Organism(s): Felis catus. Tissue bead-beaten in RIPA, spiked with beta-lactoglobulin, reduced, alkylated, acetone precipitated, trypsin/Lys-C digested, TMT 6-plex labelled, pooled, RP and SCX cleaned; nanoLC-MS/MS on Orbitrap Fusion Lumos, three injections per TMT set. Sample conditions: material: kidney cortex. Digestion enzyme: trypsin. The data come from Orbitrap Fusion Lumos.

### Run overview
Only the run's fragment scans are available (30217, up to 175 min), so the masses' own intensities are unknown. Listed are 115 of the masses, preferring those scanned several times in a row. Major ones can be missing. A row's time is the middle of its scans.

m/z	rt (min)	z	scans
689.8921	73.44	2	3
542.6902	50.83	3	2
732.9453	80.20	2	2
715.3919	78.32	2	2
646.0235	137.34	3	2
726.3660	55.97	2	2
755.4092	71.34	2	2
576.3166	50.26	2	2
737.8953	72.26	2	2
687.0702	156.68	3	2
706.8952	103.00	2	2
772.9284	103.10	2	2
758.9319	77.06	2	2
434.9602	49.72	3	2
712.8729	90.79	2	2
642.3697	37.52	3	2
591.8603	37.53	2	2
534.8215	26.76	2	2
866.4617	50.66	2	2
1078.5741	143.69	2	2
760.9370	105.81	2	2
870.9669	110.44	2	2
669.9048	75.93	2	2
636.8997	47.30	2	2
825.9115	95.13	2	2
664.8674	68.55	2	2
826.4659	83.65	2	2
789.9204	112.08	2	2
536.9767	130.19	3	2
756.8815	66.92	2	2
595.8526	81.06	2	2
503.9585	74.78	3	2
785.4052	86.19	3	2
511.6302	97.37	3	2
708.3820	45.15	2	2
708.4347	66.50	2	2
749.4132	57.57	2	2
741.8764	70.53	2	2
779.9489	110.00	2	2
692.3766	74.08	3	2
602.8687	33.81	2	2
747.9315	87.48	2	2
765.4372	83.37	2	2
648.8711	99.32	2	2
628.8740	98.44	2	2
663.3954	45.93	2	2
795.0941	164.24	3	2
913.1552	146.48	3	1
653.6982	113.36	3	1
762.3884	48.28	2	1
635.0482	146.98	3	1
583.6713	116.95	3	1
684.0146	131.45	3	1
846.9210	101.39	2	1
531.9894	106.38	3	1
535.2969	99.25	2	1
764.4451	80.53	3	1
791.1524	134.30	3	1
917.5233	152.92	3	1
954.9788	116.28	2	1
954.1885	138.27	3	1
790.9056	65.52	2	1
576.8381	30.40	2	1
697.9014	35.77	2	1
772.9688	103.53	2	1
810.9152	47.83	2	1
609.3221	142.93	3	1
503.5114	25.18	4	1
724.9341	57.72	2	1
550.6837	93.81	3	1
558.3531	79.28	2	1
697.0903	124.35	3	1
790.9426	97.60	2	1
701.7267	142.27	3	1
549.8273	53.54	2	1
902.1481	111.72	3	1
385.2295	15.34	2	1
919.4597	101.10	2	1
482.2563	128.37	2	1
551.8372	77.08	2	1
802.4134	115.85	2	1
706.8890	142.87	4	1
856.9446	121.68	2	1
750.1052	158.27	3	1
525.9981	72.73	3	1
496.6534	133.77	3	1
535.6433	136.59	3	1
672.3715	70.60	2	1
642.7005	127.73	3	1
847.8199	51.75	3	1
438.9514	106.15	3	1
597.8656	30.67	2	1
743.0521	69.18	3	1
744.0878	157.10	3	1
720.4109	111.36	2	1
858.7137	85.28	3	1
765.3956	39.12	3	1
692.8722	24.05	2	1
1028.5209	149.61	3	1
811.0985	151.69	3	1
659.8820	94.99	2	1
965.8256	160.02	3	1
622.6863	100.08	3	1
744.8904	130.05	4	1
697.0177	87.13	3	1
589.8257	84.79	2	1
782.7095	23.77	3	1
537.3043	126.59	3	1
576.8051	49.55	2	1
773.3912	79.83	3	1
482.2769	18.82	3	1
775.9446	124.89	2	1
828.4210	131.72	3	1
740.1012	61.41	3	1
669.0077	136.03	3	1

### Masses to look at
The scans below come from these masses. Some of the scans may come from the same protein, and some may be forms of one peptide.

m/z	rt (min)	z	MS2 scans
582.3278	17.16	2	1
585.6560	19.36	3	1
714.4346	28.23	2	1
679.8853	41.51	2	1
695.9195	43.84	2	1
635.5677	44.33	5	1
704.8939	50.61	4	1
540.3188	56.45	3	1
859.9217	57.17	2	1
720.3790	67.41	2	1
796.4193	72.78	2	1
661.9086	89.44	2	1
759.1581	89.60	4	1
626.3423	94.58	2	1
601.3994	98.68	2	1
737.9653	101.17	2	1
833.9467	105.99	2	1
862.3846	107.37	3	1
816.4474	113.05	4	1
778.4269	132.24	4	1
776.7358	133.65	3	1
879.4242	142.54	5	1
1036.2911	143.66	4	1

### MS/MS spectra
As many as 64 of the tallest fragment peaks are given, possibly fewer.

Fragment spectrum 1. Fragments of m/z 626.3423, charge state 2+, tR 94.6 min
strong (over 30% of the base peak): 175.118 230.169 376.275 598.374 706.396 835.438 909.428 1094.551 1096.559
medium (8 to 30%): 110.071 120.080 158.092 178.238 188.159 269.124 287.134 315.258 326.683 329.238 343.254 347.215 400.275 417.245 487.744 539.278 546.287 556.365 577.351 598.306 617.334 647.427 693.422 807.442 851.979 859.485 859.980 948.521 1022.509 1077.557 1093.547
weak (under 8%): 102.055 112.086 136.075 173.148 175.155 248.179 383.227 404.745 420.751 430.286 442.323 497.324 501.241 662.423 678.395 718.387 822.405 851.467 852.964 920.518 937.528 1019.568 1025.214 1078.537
Call: (tmt)-LSFEEIER - 0.99
Fragment assignments: immonium E (102.055), immonium R-NH3 (112.086), immonium F (120.080), y1-NH3 (158.092), y1 (175.118), intact tag (230.169), y2-NH3 (287.134), a1 (315.258), b1 (343.254), y3 (417.245), b2 (430.286), y4 (546.287), b3 (577.351), precursor-H2O 2+ (617.334), b4 (706.396), a5 (807.442), y6 (822.405), b5 (835.438), y7 (909.428), b6 (948.521), b7 (1077.557)

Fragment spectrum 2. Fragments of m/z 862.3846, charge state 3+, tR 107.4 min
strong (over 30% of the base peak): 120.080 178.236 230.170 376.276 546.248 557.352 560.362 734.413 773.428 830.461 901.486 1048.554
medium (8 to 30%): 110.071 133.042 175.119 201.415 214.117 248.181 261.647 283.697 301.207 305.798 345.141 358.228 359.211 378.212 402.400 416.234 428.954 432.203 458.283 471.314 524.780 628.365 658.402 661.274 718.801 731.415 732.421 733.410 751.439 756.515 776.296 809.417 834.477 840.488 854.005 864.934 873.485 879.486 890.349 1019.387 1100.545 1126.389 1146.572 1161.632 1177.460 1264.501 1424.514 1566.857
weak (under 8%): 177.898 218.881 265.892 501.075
Call: (tmt)-EVVTDQFLC(cam)SGTENDDNPC(cam)R - 0.99
Fragment assignments: immonium F (120.080), immonium C(cam) (133.042), y1 (175.119), intact tag (230.170), int(TDQ) (345.141), b1 (359.211), y3 (432.203), b2 (458.283), y4 (546.248), b3 (557.352), b4 (658.402), y5 (661.274), b5 (773.428), y6 (776.296), a6 (873.485), y7 (890.349), b6 (901.486), y8 (1019.387), b7 (1048.554), b8 (1161.632), y10 (1177.460), y11 (1264.501), y12 (1424.514)

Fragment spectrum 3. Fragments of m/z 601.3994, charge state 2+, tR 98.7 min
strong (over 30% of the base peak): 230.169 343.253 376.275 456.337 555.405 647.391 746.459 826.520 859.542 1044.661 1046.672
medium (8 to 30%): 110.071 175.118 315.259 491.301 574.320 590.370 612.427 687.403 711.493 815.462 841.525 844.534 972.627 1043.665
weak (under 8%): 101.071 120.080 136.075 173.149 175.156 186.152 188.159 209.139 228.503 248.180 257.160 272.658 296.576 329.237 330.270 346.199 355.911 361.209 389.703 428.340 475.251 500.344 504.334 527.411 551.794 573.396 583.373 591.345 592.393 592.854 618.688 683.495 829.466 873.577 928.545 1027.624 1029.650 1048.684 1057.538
Call: (tmt)-LLVGVDK(tmt) - 0.99
Fragment assignments: intact tag (230.169), a1 (315.259), b1 (343.253), y1 (376.275), a2 (428.340), b2 (456.337), y2 (491.301), a3 (527.411), b3 (555.405), y3 (590.370), precursor-H2O 2+ (592.393), b4 (612.427), y4 (647.391), a5 (683.495), b5 (711.493), y5 (746.459), b6 (826.520), y6-H2O (841.525), y6 (859.542)

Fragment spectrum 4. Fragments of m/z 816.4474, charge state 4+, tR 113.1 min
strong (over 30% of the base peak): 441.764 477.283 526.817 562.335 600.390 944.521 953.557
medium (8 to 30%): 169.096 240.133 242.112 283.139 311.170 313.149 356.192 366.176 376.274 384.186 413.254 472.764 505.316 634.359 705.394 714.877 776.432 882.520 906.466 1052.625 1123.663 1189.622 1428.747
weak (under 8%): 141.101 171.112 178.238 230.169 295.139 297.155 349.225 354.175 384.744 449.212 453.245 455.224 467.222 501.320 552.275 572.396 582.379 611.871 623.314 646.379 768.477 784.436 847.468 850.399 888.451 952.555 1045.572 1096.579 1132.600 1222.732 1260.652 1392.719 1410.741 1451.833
Call: (tmt)-LASVPAGGAVAVSAAPGSAAPAAGSTPAAAEEK(tmt) - 0.99
Fragment assignments: int(PA-CO) (141.101), int(PA) (169.096), int(AV) (171.112), intact tag (230.169), int(AAP) (240.133), int(PGS) (242.112), int(PAGG) (283.139), int(AAPG) (297.155), int(AAPA) (311.170), int(APGS) (313.149), int(PAGGA) (354.175), y1 (376.274), int(PGSAA) (384.186), int(PAGGAV) (453.245), y7 2+ (472.764), b3 (501.320), y2 (505.316), a4 (572.396), b4-H2O (582.379), b4 (600.390), y3 (634.359), y4 (705.394), y13 2+ (714.877), b6 (768.477), y5 (776.432), y6 (847.468), b8 (882.520), y18 2+ (906.466), y7 (944.521), b9 (953.557), y8 (1045.572), b10 (1052.625), b11 (1123.663), y9 (1132.600), y10 (1189.622), b12 (1222.732), y11 (1260.652), y13-H2O (1410.741), y13 (1428.747), b15 (1451.833)

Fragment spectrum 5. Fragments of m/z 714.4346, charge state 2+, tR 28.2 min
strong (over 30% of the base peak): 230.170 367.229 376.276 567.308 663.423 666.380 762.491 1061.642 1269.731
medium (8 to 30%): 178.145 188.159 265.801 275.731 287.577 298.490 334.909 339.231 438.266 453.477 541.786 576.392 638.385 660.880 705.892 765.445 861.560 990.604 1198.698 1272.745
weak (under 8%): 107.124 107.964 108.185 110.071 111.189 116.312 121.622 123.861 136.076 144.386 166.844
Call: (tmt)-HAEVVSSIK(tmt) - 0.99
Fragment assignments: immonium H (110.071), intact tag (230.170), a1 (339.231), b1 (367.229), y1 (376.276), b2 (438.266), b3 (567.308), y3 (576.392), a4 (638.385), y4 (663.423), b4 (666.380), y5 (762.491), b5 (765.445), y6 (861.560), y7 (990.604), y8 (1061.642)

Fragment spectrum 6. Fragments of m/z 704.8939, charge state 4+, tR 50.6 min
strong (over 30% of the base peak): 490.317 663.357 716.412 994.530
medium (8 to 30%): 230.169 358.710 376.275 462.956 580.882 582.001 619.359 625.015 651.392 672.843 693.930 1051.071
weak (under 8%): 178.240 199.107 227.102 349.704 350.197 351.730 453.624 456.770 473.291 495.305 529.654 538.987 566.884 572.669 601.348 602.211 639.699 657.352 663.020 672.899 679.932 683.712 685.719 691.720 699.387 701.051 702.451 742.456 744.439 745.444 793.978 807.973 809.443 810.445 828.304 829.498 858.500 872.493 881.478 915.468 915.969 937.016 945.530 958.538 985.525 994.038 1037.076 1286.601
Call: (tmt)-K(tmt)DTK(tmt)PEPMEEDLPENK(tmt) - 0.99
Fragment assignments: int(PE-CO) (199.107), int(PE) (227.102), intact tag (230.169), y4-H2O 2+ (349.704), y4-NH3 2+ (350.197), b2 2+ (351.730), y4 2+ (358.710), y1 (376.275), b6 3+ (462.956), y2-NH3 (473.291), y2 (490.317), b7 3+ (495.305), b8 3+ (538.987), b4 2+ (580.882), b9 3+ (582.001), y3-H2O (601.348), int(PMEED) (602.211), y3 (619.359), b10 3+ (625.015), b11 3+ (663.357), b6 2+ (693.930), y4-NH3 (699.387), b12 3+ (701.051), b2 (702.451), y4 (716.412), b7 2+ (742.456), b8 2+ (807.973), y5 (829.498), b9 2+ (872.493), b10 2+ (937.016), b11-H2O 2+ (985.525), b11 2+ (994.530), b12 2+ (1051.071)

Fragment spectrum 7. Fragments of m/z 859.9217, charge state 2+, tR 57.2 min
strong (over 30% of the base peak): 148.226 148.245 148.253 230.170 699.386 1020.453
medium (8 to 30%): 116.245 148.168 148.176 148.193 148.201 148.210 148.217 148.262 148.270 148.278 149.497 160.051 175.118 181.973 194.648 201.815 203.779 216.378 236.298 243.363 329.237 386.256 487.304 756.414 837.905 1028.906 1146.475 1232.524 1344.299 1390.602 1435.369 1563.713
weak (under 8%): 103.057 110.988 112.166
Call: (tmt)-VGTPDGPC(cam)PTGFER - 0.90
Fragment assignments: y1 (175.118), intact tag (230.170), b1 (329.237), b2 (386.256), b3 (487.304), b5 (699.386), b6 (756.414), y9 (1020.453), y11 (1232.524), y13 (1390.602)

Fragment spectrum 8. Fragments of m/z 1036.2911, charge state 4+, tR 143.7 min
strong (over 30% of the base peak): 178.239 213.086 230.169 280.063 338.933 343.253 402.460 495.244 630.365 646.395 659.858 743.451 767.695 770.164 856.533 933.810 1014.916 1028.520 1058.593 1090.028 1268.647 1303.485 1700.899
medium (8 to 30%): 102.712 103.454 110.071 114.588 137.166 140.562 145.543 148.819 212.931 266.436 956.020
Call: (tmt)-ITADLLSN(deam)GIDVYPQK(tmt)EFDEDSEDRLVNEK(tmt) as its M+1 isotope - 0.60; anything else - 0.40
Fragment assignments: intact tag (230.169), b1 (343.253), b4 (630.365), y9 2+ (659.858), b5 (743.451), b6 (856.533), y22 3+ (1028.520), b8 (1058.593), y17 2+ (1268.647)

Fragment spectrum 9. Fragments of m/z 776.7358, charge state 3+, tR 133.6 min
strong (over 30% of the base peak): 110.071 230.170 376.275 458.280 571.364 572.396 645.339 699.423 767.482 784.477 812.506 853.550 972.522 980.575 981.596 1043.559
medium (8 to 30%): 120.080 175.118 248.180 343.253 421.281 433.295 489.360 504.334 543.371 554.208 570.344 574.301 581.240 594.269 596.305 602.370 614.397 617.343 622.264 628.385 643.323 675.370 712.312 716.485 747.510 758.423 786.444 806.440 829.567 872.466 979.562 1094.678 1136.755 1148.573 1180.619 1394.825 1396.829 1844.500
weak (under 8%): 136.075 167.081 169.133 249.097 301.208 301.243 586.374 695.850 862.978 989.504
Call: (tmt)-DGTAAINFEHAWGDGVAVLR - 0.99
Fragment assignments: immonium H (110.071), immonium F (120.080), y1 (175.118), intact tag (230.170), b4 (574.301), y6 (614.397), a5 (617.343), b10 2+ (643.323), b5 (645.339), b6 (758.423), y8 (786.444), b7 (872.466), y9 (972.522), y10 (1043.559), b9 (1148.573), y11 (1180.619)

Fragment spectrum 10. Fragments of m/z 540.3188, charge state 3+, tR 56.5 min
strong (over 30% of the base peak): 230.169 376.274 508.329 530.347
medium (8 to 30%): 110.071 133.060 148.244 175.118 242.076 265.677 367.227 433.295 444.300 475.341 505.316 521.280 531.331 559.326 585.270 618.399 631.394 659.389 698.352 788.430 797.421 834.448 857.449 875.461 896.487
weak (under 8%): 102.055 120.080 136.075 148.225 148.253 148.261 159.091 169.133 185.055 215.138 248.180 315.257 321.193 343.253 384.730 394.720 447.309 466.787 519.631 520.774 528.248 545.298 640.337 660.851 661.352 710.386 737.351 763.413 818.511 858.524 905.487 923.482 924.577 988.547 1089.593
Call: (tmt)-TISQESLTPGK(tmt) - 0.99
Fragment assignments: immonium E (102.055), intact tag (230.169), y3 2+ (265.677), y1 (376.274), y2 (433.295), b2 (444.300), y3 (530.347), b3 (531.331), y4 (631.394), b4 (659.389), b5 (788.430), b6-H2O (857.449), b6 (875.461), b7 (988.547), b8 (1089.593)

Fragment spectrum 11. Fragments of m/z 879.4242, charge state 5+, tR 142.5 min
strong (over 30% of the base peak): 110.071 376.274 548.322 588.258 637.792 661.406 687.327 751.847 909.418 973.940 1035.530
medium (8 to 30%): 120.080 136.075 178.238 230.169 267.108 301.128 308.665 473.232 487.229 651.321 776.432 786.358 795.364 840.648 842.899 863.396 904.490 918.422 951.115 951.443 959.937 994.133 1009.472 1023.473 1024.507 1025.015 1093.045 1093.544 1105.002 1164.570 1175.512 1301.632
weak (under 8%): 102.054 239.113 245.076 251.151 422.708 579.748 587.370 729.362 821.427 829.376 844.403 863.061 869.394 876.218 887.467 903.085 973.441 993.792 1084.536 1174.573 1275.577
Call: (tmt)-RDDNNESDVVESLDEVYHTGTFVQIHEMQDLGDK(tmt) - 0.99
Fragment assignments: immonium E (102.054), immonium H (110.071), immonium F (120.080), immonium Y (136.075), intact tag (230.169), int(HT) (239.113), int(DE) (245.076), b2 2+ (251.151), int(HE) (267.108), int(YH) (301.128), b3 2+ (308.665), y1 (376.274), b5 2+ (422.708), b6 2+ (487.229), y3 (548.322), b8-NH3 2+ (579.748), b8 2+ (588.258), b9 2+ (637.792), y9 2+ (651.321), y4 (661.406), b10 2+ (687.327), b11 2+ (751.847), y5 (776.432), b12-H2O 2+ (786.358), b12 2+ (795.364), y12 2+ (821.427), b13-H2O 2+ (842.899), b5 (844.403), y6-NH3 (887.467), y6 (904.490), b14 2+ (909.418), b23 3+ (951.115), b23 3+ M+1 (951.443), b6 (973.441), b15 2+ (973.940), b24 3+ (993.792), b24 3+ M+1 (994.133), b16 2+ (1023.473), y16 2+ (1024.507), y16 2+ M+1 (1025.015), y7 (1035.530), y17-NH3 2+ (1084.536), y17 2+ (1093.045), y17 2+ M+1 (1093.544), b17 2+ (1105.002), y8 (1164.570), y18 2+ (1174.573), b8 (1175.512), y9 (1301.632)

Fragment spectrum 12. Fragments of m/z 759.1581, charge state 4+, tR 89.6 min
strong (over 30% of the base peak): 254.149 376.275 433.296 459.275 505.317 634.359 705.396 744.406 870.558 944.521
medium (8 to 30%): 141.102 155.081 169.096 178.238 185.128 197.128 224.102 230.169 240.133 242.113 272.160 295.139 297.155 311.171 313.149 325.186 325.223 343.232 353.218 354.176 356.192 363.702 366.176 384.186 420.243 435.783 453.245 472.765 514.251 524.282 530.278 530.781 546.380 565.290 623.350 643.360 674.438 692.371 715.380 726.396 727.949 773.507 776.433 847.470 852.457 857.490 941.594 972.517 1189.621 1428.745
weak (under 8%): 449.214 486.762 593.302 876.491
Compared with scan 4, the neutral mass is about 229.16 Da lighter. Shared peaks include scan 4's y3, y4, y5, y6, y7, y7 2+, y10 and y13. Moved by the same mass: that scan's b3 to 272.160.
Call: LASVPAGGAVAVSAAPGSAAPAAGSTPAAAEEK(tmt) - 0.90
Fragment assignments: b2 (185.128), int(PGS-H2O) (224.102), intact tag (230.169), int(AAP) (240.133), int(PGS) (242.113), b3-H2O (254.149), b3 (272.160), int(AAPG) (297.155), int(AAPA) (311.171), int(APGS) (313.149), int(VPAG) (325.186), b4-H2O (353.218), int(PAGGA) (354.176), y1 (376.275), int(PGSAA) (384.186), int(PAGGAV) (453.245), y7 2+ (472.765), y2 (505.317), y3 (634.359), y4 (705.396), y5 (776.433), y6 (847.470), b11-H2O (876.491), y7 (944.521), y10 (1189.621), y13 (1428.745)

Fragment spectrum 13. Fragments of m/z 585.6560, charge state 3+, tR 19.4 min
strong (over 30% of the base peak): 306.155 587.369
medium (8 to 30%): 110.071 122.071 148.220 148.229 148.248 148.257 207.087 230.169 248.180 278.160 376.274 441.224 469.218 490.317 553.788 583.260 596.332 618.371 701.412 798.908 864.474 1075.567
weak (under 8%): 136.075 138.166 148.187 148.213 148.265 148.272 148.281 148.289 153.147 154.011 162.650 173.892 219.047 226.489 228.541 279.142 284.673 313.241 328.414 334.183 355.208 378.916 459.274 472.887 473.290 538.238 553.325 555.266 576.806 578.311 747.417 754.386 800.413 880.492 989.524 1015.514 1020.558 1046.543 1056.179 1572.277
Call: (tmt)-TQHIGNQEQNK(tmt) - 0.90
Fragment assignments: immonium H (110.071), intact tag (230.169), b4 2+ (355.208), y1 (376.274), b2 (459.274), y2-NH3 (473.290), y2 (490.317), b3 (596.332), y3 (618.371), y4 (747.417), b6 (880.492), y6 (989.524), y7 (1046.543)

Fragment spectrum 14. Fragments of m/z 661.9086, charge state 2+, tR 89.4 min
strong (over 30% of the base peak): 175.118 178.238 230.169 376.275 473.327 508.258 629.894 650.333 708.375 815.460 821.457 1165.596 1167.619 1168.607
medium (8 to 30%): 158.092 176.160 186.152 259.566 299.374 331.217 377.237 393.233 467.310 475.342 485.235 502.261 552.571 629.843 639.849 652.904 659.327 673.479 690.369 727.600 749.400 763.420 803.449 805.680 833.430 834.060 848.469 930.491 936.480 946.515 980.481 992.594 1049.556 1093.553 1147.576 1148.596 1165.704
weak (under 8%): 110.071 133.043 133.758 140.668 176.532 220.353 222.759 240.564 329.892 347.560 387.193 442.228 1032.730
Call: (tmt)-TFGDVVVK(tmt) - 0.98
Fragment assignments: intact tag (230.169), b1 (331.217), y1 (376.275), y2 (475.342), b4 (650.333), precursor-H2O 2+ (652.904), y4 (673.479), b5 (749.400), b6 (848.469), y7 (992.594)

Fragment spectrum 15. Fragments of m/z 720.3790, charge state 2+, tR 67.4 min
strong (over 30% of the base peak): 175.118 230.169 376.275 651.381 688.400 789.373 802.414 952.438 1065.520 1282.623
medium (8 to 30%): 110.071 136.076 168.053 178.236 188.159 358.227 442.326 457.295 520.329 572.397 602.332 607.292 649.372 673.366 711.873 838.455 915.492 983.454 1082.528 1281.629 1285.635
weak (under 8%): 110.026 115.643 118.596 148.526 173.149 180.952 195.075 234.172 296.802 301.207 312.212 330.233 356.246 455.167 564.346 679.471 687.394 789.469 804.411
Call: (tmt)-QVC(cam)GDYLLSR - 0.99
Fragment assignments: immonium Y (136.076), y1 (175.118), intact tag (230.169), a1 (330.233), b1 (358.227), b2 (457.295), y5 (651.381), b5 (789.373), b6 (952.438), y8 (983.454), b7 (1065.520), y9 (1082.528)
Apparently also in the isolation window: (tmt)-AVSDAELQEM(ox)STEGSK(tmt) (3+), giving y1 (376.275), y3 (520.329), b4 (602.332), y4 (649.372), b5 (673.366), b6 (802.414), b7 (915.492)

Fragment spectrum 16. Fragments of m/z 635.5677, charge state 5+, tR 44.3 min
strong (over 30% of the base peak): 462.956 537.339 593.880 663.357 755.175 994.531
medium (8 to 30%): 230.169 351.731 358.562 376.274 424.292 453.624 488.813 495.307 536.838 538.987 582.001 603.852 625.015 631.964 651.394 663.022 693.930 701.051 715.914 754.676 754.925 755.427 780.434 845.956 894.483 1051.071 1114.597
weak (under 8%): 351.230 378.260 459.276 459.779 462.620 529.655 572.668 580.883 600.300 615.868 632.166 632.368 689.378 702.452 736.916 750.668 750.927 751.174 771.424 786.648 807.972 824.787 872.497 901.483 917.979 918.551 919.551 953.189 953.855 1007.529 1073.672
Against scan 6, the neutral mass is about 357.26 Da heavier. Shared peaks include that scan's b9 2+, b9 3+, b10 3+, b11 2+, b11 3+, b12 2+, b12 3+ and y1. Moved by the same mass, divided by the ion's charge: scan 6's y4 to 1073.672 (y5 here), y4 2+ to 537.339 (y5 2+ here).
Call: (tmt)-K(tmt)DTK(tmt)PEPMEEDLPENK(tmt)K(tmt) - 0.99
Fragment assignments: intact tag (230.169), b2 2+ (351.731), y5 3+ (358.562), y1 (376.274), y3 2+ (424.292), b6 3+ (462.956), y4 2+ (488.813), b7 3+ (495.307), y5 2+ (537.339), b8 3+ (538.987), b4 2+ (580.883), b9 3+ (582.001), y6 2+ (593.880), b10 3+ (625.015), precursor-H2O 5+ (631.964), precursor-NH3 5+ (632.166), precursor-NH3 5+ M+1 (632.368), y7 2+ (651.394), b11 3+ (663.357), b6 2+ (693.930), b12 3+ (701.051), b2 (702.452), y8 2+ (715.914), y9-H2O 2+ (771.424), y9 2+ (780.434), b8 2+ (807.972), y15 3+ (824.787), y10 2+ (845.956), b9 2+ (872.497), y11 2+ (894.483), b11 2+ (994.531), y13 2+ (1007.529), b12 2+ (1051.071), y5 (1073.672)

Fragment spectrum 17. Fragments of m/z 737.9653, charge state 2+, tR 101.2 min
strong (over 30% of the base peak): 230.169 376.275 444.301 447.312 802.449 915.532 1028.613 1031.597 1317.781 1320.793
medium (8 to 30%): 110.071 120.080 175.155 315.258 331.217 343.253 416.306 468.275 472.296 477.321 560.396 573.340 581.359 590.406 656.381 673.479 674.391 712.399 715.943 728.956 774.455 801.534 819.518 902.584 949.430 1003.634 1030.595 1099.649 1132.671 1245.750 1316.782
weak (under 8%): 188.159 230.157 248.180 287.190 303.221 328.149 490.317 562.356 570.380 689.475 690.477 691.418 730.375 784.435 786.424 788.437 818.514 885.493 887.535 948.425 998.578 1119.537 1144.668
Call: (tmt)-LETTQILAK(tmt) - 0.99
Fragment assignments: intact tag (230.169), a1 (315.258), b1 (343.253), y1 (376.275), a2 (444.301), y2 (447.312), b2 (472.296), y3 (560.396), b3 (573.340), b4-H2O (656.381), y4 (673.479), b4 (674.391), precursor-H2O 2+ (728.956), a5 (774.455), b5-H2O (784.435), y5 (801.534), b5 (802.449), a6 (887.535), y6 (902.584), b6 (915.532), y7 (1003.634), b7 (1028.613), b8 (1099.649), y8 (1132.671)
Apparently also in the isolation window: (tmt)-TLPDEVLTK(tmt) (2+), giving y2 (477.321), y3 (590.406), y4 (689.475), y5 (818.514), y7 (1030.595)

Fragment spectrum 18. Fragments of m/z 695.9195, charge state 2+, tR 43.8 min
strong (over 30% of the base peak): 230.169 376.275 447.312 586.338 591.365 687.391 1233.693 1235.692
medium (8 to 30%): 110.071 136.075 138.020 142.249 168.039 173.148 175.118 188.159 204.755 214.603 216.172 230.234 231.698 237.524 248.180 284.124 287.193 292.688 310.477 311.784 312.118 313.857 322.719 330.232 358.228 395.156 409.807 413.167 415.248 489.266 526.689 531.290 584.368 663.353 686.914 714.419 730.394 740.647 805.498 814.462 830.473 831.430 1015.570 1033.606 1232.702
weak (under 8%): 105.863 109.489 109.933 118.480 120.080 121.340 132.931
Call: (tmt)-QLDTISQK(tmt) - 0.90
Fragment assignments: intact tag (230.169), a1 (330.232), b1 (358.228), y1 (376.275), b3 (586.338), y3 (591.365), precursor-H2O 2+ (686.914), b4 (687.391), y5 (805.498), y7 (1033.606)

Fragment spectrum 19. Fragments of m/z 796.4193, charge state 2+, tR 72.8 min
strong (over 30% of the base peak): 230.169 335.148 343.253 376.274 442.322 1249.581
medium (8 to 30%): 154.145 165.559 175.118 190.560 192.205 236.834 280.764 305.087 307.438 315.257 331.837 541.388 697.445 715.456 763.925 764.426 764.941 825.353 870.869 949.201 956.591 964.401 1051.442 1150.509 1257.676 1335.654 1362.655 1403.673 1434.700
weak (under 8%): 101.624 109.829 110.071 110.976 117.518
Call: (tmt)-LVVSSLQGEDC(cam)R - 0.99
Fragment assignments: y1 (175.118), intact tag (230.169), a1 (315.257), y2 (335.148), b1 (343.253), b2 (442.322), b3 (541.388), b5-H2O (697.445), b5 (715.456), b7 (956.591), y8 (964.401), y9 (1051.442), y10 (1150.509), y11 (1249.581), b10 (1257.676)

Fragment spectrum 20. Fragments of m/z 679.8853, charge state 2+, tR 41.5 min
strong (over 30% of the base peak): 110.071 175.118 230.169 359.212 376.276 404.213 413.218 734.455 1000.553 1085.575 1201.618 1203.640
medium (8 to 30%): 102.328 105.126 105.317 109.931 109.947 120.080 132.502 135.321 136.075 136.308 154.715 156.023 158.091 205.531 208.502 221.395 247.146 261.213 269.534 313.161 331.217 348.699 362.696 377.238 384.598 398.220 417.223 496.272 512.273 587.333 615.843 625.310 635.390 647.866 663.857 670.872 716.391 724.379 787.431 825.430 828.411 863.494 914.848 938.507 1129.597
Call: (tmt)-EHEVTIFVR - 0.99
Fragment assignments: immonium H (110.071), immonium F (120.080), y1-NH3 (158.091), y1 (175.118), intact tag (230.169), a1 (331.217), b1 (359.212), b4 2+ (362.696), b5-H2O 2+ (404.213), b5 2+ (413.218), b2 (496.272), b3 (625.310), y5 (635.390), precursor-H2O 2+ (670.872), b4 (724.379), y6 (734.455), b5 (825.430), y7 (863.494), b6 (938.507), y8 (1000.553), b7 (1085.575)

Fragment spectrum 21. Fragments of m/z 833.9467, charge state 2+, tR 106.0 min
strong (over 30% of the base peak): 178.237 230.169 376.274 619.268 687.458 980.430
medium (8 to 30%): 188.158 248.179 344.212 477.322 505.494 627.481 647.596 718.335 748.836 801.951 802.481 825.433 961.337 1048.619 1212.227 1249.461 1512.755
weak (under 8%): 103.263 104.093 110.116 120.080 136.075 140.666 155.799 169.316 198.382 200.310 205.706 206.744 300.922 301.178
Call: (tmt)-NC(cam)DVFDPITK(tmt) - 0.99
Fragment assignments: immonium F (120.080), intact tag (230.169), b1 (344.212), y1 (376.274), y2 (477.322), b3 (619.268), y4 (687.458), b4 (718.335), y5 (802.481), precursor-NH3 2+ (825.433), b6 (980.430), y7 (1048.619)

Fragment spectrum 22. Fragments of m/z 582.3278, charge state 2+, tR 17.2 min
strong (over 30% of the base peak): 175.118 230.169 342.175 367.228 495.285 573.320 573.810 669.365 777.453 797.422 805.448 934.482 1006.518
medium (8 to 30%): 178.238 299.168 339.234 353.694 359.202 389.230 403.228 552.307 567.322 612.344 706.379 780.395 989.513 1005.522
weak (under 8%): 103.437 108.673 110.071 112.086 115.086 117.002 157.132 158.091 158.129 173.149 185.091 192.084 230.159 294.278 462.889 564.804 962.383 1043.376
Call: (tmt)-HQGPGVPSR - 0.99
Fragment assignments: immonium H (110.071), immonium R-NH3 (112.086), y1-NH3 (158.091), y1 (175.118), int(PS) (185.091), intact tag (230.169), a1 (339.234), y3-NH3 (342.175), b5 2+ (353.694), y3 (359.202), b1 (367.228), b6 2+ (403.228), b2 (495.285), b3 (552.307), precursor-H2O 2+ (573.320), precursor-NH3 2+ (573.810), y6 (612.344), y7 (669.365), b5 (706.379), a6 (777.453), y8-NH3 (780.395), y8 (797.422), b6 (805.448)

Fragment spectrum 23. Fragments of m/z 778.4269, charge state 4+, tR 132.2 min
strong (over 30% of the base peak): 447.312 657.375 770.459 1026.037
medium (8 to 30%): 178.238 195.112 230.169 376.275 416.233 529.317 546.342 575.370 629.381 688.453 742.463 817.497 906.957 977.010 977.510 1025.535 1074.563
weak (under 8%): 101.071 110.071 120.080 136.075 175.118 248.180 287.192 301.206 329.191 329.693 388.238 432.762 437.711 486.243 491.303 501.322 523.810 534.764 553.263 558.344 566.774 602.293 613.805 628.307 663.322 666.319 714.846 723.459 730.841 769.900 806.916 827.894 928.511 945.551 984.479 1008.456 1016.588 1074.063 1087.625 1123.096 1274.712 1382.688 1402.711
Call: (tmt)-GELQLPPPPPPGHYGAWAAQELQAK(tmt) - 0.99
Fragment assignments: immonium Q (101.071), immonium H (110.071), immonium Y (136.075), int(PP) (195.112), intact tag (230.169), b1 (287.192), y1 (376.275), a2 (388.238), b2 (416.233), y2 (447.312), int(PPPGH) (486.243), a3 (501.322), b3 (529.317), y3-NH3 (558.344), y3 (575.370), a4 (629.381), b4 (657.375), y4 (688.453), a5 (742.463), b5 (770.459), y5 (817.497), y6 (945.551), y16 2+ (977.010), y16 2+ M+1 (977.510), y7 (1016.588), y17 2+ (1025.535), y17 2+ M+1 (1026.037), y18 2+ (1074.063), b19-H2O 2+ (1074.563), y8 (1087.625)

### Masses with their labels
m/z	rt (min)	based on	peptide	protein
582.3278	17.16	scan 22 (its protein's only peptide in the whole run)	(tmt)-HQGPGVPSR	Ig lambda variable (A0A291NHB4) (rests on one peptide)
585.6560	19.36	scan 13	(tmt)-TQHIGNQEQNK(tmt)	PTPRC
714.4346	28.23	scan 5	(tmt)-HAEVVSSIK(tmt)	NHERF2
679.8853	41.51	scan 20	(tmt)-EHEVTIFVR	ACLY
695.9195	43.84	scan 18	(tmt)-QLDTISQK(tmt)	ARFGEF1
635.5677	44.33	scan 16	(tmt)-K(tmt)DTK(tmt)PEPMEEDLPENK(tmt)K(tmt)	STIP1
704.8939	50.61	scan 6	(tmt)-K(tmt)DTK(tmt)PEPMEEDLPENK(tmt)	STIP1
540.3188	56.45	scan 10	(tmt)-TISQESLTPGK(tmt)	NEXN
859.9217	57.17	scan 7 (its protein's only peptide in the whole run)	(tmt)-VGTPDGPC(cam)PTGFER	LTBP4 (rests on one peptide)
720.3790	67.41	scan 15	(tmt)-QVC(cam)GDYLLSR	IVNS1ABP
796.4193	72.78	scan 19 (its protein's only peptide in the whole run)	(tmt)-LVVSSLQGEDC(cam)R	COMMD5 (rests on one peptide)
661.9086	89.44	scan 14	(tmt)-TFGDVVVK(tmt)	PTPRC
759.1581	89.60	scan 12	LASVPAGGAVAVSAAPGSAAPAAGSTPAAAEEK(tmt)	RPLP2
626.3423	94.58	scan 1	(tmt)-LSFEEIER	NEXN
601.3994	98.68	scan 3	(tmt)-LLVGVDK(tmt)	ACLY
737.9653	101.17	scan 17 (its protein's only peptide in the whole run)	(tmt)-LETTQILAK(tmt)	SDR39U1 (rests on one peptide)
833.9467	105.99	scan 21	(tmt)-NC(cam)DVFDPITK(tmt)	IVNS1ABP
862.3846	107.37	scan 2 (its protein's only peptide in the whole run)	(tmt)-EVVTDQFLC(cam)SGTENDDNPC(cam)R	Complement C2 (A0ABI7YSI3) (rests on one peptide)
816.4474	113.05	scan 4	(tmt)-LASVPAGGAVAVSAAPGSAAPAAGSTPAAAEEK(tmt)	RPLP2
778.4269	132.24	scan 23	(tmt)-GELQLPPPPPPGHYGAWAAQELQAK(tmt)	SF3B2
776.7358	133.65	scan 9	(tmt)-DGTAAINFEHAWGDGVAVLR	CPT2
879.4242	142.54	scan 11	(tmt)-RDDNNESDVVESLDEVYHTGTFVQIHEMQDLGDK(tmt)	LONP1
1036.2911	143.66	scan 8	(tmt)-ITADLLSN(deam)GIDVYPQK(tmt)EFDEDSEDRLVNEK(tmt) as its M+1 isotope (uncertain)	SEPTIN9, if the peptide is right

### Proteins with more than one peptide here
- Scans 1 and 10: 2 peptides of Ig-like domain-containing protein (NEXN, A0ABI7XGP1). These scans cover residues 312-319 and 363-373 of its 676 residues.
- Scans 3 and 20: 2 peptides of ATP-citrate synthase (ACLY, A0ABI8A244). These scans cover residues 166-172 and 384-392 of its 1115 residues.
- Scans 6 and 16: 2 peptides of Stress-induced-phosphoprotein 1 (STIP1, A0ABI8AM07). These scans cover residues 207-223 of its 630 residues.
- Scans 13 and 14: 2 peptides of protein-tyrosine-phosphatase (PTPRC, A0ABI7W5B3). These scans cover residues 768-775 and 952-962 of its 1299 residues.
- Scans 15 and 21: 2 peptides of BTB domain-containing protein (IVNS1ABP, A0ABI7WKX3). These scans cover residues 119-128 and 481-490 of its 642 residues.